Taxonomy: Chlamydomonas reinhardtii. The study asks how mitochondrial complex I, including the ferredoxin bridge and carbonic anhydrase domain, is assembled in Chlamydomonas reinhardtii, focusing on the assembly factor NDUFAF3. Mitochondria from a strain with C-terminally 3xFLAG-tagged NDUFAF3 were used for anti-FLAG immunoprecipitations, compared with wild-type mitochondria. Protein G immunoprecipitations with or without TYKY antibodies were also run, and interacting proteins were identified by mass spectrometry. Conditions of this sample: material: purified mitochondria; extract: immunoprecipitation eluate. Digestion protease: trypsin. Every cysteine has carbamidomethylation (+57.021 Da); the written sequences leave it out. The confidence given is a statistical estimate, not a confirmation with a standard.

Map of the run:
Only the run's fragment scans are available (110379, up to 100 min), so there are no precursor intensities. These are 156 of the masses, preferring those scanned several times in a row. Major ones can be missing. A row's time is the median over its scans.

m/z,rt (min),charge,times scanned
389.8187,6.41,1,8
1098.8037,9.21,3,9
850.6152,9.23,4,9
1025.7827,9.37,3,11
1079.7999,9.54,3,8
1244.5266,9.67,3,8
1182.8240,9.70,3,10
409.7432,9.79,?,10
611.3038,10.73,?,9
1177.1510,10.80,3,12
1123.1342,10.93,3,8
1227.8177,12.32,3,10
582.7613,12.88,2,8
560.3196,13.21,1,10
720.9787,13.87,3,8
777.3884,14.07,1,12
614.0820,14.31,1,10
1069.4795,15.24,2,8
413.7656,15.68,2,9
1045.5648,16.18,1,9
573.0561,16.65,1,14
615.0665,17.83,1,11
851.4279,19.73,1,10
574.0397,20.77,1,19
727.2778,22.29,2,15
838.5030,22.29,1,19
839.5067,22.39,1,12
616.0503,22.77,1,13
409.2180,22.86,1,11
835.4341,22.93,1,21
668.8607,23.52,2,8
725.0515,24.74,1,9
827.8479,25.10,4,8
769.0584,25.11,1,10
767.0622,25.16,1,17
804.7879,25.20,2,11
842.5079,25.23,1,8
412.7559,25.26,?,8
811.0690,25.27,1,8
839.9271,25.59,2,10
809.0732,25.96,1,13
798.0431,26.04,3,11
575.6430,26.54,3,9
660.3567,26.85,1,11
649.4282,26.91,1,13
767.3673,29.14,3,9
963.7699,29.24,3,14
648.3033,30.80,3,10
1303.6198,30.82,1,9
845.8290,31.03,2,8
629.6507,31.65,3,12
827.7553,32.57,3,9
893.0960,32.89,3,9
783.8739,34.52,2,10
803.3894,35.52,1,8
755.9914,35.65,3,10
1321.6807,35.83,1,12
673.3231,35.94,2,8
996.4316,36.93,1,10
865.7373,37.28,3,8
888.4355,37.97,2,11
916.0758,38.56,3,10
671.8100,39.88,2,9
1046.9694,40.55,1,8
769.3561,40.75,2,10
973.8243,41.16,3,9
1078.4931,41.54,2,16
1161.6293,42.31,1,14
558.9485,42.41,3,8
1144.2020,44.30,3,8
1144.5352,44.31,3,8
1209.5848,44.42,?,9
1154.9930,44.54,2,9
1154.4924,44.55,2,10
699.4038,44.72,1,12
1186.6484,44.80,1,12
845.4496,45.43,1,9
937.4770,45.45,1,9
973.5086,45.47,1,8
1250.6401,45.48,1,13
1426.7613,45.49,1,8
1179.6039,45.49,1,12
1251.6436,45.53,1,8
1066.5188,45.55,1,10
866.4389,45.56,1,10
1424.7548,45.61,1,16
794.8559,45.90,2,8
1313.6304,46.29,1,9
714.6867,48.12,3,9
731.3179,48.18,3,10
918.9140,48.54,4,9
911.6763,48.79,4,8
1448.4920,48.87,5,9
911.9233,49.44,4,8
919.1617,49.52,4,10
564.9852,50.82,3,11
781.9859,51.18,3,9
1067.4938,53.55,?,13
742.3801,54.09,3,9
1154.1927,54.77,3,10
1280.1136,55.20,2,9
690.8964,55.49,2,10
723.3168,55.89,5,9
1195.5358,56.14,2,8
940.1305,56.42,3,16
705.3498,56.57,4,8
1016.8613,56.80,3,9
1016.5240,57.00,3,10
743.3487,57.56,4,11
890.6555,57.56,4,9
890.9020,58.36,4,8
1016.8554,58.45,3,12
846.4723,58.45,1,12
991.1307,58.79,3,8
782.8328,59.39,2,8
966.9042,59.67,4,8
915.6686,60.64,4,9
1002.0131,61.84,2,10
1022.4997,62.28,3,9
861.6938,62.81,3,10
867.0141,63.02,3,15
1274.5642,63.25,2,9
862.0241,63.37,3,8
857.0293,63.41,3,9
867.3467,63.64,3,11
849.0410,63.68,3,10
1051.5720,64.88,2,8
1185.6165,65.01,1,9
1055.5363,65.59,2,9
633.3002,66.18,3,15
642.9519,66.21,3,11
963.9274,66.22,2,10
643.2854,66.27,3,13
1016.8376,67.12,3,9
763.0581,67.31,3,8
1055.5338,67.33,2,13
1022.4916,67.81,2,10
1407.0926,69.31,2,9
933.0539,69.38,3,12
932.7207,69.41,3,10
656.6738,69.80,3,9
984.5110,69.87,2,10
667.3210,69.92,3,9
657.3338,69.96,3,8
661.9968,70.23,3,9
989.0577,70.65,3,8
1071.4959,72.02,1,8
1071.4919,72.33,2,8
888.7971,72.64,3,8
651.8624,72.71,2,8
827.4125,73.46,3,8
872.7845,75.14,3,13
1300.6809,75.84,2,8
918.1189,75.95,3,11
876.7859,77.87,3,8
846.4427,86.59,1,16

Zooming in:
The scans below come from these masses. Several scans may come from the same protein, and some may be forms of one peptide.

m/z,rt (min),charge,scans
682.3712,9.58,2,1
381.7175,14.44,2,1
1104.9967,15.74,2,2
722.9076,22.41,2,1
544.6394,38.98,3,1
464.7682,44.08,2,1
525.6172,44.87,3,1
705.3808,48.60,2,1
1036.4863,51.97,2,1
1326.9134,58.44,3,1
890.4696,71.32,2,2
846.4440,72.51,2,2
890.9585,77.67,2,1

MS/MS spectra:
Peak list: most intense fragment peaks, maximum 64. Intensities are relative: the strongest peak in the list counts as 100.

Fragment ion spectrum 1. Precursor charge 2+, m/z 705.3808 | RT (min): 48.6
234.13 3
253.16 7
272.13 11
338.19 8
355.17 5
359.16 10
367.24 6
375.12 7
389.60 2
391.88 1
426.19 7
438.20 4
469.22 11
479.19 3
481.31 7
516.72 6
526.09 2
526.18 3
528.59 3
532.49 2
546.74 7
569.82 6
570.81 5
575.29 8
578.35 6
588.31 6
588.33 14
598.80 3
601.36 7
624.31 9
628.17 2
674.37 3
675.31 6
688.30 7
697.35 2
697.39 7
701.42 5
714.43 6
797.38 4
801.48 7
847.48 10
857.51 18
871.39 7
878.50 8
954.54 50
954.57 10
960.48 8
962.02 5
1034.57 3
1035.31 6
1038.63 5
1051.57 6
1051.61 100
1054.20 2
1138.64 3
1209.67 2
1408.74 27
Peak assignments:
mz,ion
359.16,b4
438.20,b5-18
569.82,y10^2
588.33,y4
701.42,y5
857.51,y7
954.54,y8
1034.57,y9-17
1051.61,y9
1138.64,y10
1209.67,y11
ID: (+42.01)-SAASPPGVLHLYR - 99%

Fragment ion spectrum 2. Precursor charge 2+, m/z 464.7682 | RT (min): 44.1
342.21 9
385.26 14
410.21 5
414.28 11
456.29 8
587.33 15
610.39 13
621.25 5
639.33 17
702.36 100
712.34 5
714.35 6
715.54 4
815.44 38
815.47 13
Peak assignments:
mz,ion
342.21,b3
385.26,y3
456.29,y4
587.33,y5
702.36,y6
815.44,y7
ID: LLDMAPIR - 99%

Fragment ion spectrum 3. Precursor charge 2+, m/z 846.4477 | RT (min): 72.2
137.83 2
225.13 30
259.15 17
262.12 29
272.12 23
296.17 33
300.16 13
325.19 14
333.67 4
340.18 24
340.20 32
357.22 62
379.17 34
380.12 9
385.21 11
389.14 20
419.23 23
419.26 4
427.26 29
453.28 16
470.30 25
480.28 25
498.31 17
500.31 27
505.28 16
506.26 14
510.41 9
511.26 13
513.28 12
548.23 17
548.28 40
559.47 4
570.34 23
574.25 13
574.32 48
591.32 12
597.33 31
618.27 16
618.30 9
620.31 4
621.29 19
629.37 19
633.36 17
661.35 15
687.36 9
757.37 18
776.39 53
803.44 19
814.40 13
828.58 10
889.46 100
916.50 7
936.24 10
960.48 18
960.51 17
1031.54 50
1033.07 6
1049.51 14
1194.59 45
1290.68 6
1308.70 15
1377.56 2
Peak assignments:
mz,ion
385.21,b4
419.23,internal-LYAA
480.28,b5-18
574.32,y5
661.35,b6
776.39,y7
803.44,b8
889.46,y8
916.50,b9
960.51,y9
1031.54,b10
1194.59,y11
1290.68,y12-17
ID: AALELYAALDSALDQK - 99%

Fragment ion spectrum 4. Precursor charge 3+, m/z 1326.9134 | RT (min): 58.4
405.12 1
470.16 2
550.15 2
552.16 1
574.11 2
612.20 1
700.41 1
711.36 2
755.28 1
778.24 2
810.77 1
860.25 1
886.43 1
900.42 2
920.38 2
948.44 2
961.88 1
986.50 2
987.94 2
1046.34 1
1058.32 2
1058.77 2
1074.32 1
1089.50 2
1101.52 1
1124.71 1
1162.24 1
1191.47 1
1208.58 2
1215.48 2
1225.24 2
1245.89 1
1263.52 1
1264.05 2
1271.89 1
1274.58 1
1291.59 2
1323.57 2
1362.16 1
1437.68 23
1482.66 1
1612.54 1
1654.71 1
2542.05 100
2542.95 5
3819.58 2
Peak assignments: no assignments
ID: none found

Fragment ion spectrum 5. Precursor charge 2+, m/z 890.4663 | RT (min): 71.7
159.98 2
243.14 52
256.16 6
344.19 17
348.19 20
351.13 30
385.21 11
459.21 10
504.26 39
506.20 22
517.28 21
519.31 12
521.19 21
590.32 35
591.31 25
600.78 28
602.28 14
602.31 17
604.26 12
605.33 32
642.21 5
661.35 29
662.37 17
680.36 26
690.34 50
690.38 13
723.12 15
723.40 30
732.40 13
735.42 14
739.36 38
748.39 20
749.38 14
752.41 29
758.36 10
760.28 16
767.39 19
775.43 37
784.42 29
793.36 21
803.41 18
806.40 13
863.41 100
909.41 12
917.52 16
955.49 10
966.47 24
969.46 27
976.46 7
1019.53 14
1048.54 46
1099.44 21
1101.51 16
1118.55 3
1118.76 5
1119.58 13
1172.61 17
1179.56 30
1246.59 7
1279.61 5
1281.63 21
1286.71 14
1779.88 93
Peak assignments:
mz,ion
256.16,b3
344.19,y3-18
385.21,b4
590.32,y5
661.35,b6
732.40,b7
748.39,y7
863.41,y8
1118.55,b11
1281.63,y12
ID: AALELYAALDSALDQKS as its M+1 isotope - 99%

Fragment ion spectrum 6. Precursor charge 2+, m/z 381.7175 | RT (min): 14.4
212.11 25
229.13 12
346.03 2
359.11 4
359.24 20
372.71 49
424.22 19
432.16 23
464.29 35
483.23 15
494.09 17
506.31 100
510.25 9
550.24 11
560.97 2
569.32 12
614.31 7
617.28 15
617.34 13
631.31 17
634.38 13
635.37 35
Peak assignments:
mz,ion
359.24,y3
372.71,p-18^2
506.31,y4
617.34,y6-17
634.38,y6
ID: GAGAFALR - 90%

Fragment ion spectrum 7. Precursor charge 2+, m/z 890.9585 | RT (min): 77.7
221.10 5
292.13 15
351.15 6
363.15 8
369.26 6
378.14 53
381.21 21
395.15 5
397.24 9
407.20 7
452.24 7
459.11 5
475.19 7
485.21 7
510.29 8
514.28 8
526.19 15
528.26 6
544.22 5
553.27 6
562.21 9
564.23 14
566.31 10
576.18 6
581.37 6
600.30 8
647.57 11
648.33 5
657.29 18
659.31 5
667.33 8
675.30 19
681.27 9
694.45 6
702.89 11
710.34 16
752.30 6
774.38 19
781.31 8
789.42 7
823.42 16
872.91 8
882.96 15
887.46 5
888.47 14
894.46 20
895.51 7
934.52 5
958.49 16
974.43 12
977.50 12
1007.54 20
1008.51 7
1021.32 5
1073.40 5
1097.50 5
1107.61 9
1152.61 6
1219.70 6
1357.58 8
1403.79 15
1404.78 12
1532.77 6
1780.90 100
Peak assignments:
mz,ion
221.10,a2
378.14,b3
381.21,y3
452.24,y4
475.19,b4
544.22,b5-18
657.29,b6-18
675.30,b6
710.34,y6
774.38,b7
823.42,y7
887.46,b8
894.46,y8
958.49,b9
1007.54,y9
1219.70,y11
1403.79,y13
1780.90,p
ID: (-17.03)-QHEPSLVLALEEAFSK - 99%

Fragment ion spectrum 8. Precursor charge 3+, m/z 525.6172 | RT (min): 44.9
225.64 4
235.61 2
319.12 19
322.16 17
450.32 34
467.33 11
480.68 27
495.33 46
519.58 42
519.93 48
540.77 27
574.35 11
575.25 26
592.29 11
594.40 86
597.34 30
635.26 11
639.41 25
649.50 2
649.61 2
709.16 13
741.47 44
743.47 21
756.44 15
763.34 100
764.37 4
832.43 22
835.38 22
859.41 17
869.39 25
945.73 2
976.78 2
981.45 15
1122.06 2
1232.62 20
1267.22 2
Peak assignments:
mz,ion
467.33,a5
495.33,b5
540.77,y10^2
594.40,b6
763.34,y7
981.45,y9
ID: KGPLVVFAN(+0.98)DEGISK - 40%

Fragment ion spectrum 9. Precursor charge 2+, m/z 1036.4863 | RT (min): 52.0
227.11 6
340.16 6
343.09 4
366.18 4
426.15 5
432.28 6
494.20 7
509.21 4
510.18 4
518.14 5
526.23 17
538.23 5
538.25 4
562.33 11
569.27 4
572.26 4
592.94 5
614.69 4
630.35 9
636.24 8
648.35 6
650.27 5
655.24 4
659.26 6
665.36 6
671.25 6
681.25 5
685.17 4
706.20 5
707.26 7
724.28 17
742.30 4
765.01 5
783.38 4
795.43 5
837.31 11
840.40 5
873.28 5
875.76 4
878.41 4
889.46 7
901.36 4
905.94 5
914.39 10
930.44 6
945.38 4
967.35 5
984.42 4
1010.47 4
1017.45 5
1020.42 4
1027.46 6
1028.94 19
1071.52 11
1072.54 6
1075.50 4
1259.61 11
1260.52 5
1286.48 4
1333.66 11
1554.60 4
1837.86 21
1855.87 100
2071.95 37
Peak assignments:
mz,ion
432.28,y4
526.23,internal-PENNA
630.35,y6-18
648.35,y6
671.25,b6
724.28,b7-18
742.30,b7
795.43,y7
914.39,b9
1027.46,p-18^2
1071.52,y9
1259.61,y11
1260.52,b12-17
1837.86,y17-18
1855.87,y17
2071.95,p
ID: DTPENNAATSFEFSEATLK - 99%

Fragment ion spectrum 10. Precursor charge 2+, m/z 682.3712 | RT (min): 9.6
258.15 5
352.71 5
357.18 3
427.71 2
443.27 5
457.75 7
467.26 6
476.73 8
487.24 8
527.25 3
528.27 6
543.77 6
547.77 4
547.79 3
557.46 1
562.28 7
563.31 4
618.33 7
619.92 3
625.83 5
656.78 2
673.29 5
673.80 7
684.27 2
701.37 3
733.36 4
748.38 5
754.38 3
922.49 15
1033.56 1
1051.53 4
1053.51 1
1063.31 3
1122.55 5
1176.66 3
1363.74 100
Peak assignments:
mz,ion
258.15,y2-18
527.25,y5
625.83,y13^2
754.38,y8
922.49,y10
1051.53,y11
1122.55,y12
1363.74,p
ID: LKAEPAGAVHGGEK - 90%

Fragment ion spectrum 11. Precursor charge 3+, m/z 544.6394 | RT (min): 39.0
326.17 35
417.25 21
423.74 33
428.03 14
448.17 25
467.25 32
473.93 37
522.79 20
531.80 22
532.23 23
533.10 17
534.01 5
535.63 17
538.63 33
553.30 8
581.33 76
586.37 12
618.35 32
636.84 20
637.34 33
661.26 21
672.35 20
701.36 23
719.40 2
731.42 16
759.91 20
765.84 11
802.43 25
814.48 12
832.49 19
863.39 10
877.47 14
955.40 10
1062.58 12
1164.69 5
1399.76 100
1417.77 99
Peak assignments:
mz,ion
326.17,b3-17
522.79,y9-18^2
538.63,p-18^3
553.30,b5-17
581.33,y10^2
618.35,y5
636.84,y11-17^2
719.40,y6
759.91,y13^2
814.48,y7-18
832.49,y7
1062.58,y9
1399.76,y12-18
1417.77,y12
ID: LTQQVETLTDSLKR - 99%

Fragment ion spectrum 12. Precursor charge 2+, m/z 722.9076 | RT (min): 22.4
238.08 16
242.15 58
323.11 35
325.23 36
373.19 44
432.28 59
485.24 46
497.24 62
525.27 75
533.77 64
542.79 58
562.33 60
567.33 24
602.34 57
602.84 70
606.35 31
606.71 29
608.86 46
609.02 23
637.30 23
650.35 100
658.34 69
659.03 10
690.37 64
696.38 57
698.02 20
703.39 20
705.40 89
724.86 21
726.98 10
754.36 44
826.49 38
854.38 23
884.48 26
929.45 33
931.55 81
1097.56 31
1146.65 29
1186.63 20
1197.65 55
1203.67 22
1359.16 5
Peak assignments:
mz,ion
242.15,b2
432.28,y4
497.24,b5-17
542.79,b10^2
602.34,y11^2
602.84,y11^2 M+1
690.37,y6
884.48,b8
931.55,y8
1146.65,y10
1186.63,y11-17
1197.65,b11
1203.67,y11
ID: LQGSQKIEEAITK - 99%

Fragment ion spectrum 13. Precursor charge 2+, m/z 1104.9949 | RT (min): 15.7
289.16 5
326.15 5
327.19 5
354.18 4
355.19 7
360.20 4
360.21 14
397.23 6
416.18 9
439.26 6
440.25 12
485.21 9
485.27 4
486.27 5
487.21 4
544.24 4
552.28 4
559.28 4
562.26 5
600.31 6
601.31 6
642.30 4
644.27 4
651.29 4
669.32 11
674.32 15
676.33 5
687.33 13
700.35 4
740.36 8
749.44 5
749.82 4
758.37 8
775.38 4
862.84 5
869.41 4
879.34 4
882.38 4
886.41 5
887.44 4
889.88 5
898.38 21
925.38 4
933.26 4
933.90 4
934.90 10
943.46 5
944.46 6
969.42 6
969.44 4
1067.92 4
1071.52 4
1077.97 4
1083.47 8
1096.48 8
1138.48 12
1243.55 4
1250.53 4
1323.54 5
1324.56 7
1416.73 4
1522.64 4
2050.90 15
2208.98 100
Peak assignments:
mz,ion
289.16,y2
360.20,y3
485.27,b6
600.31,b7
669.32,b8-18
674.32,y6
687.33,b8
740.36,b9-18
758.37,b9
862.84,y16^2
869.41,b10-17
886.41,b10
889.88,y17-17^2
898.38,y17^2
925.38,y18-17^2
933.90,y18^2
943.46,b11
969.42,y19^2
1071.52,b12
1096.48,p-17^2
1138.48,y10
1243.55,b14
1323.54,y12
1522.64,y14
2050.90,y20
2208.98,p
ID: SALAAAN(+0.98)SAQGQGDEYDQAANR - 98%

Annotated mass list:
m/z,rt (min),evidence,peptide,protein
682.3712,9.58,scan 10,LKAEPAGAVHGGEK,NADH:ubiquinone oxidoreductase 24 kD subunit (Q6V9B3)
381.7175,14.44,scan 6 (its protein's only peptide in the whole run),GAGAFALR,Midasin (A0A2K3DWG3) (rests on one peptide)
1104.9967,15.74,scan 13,SALAAAN(+0.98)SAQGQGDEYDQAANR,ATP synthase F1 complex delta/epsilon subunit N-terminal domain-containing protein (A8J9X1)
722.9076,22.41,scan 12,LQGSQKIEEAITK,NADH:ubiquinone oxidoreductase 24 kD subunit (Q6V9B3)
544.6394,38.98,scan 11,LTQQVETLTDSLKR,GrpE protein homolog (A8JES1)
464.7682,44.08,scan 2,LLDMAPIR,NADH:ubiquinone oxidoreductase 24 kD subunit (Q6V9B3)
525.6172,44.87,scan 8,KGPLVVFAN(+0.98)DEGISK (only a guess),"Large ribosomal subunit protein uL4 C-terminal domain-containing protein (A8J0I0), if the peptide is right"
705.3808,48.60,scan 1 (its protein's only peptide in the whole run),(+42.01)-SAASPPGVLHLYR,Complex 1 LYR protein domain-containing protein (A8HTL0) (rests on one peptide)
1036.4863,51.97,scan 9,DTPENNAATSFEFSEATLK,NADH:ubiquinone oxidoreductase 24 kD subunit (Q6V9B3)
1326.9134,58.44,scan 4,unassigned,-
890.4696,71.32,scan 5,AALELYAALDSALDQKS as its M+1 isotope,ATP synthase F1 complex delta/epsilon subunit N-terminal domain-containing protein (A8J9X1)
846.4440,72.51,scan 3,AALELYAALDSALDQK,ATP synthase F1 complex delta/epsilon subunit N-terminal domain-containing protein (A8J9X1)
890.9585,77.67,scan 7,(-17.03)-QHEPSLVLALEEAFSK,ATPase (A0A2K3CXV0)

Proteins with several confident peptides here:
- Scans 2, 9, 10 and 12: 4 peptides of NADH:ubiquinone oxidoreductase 24 kD subunit (CHLRE_10g450400v5, Q6V9B3). These scans cover residues 53-71, 115-122, 153-165 and 243-256 of its 282 residues.
- Scans 3, 5 and 13: 3 peptides of ATP synthase F1 complex delta/epsilon subunit N-terminal domain-containing protein (CHLRE_11g467707v5, A8J9X1). These scans cover residues 164-202 of its 202 residues.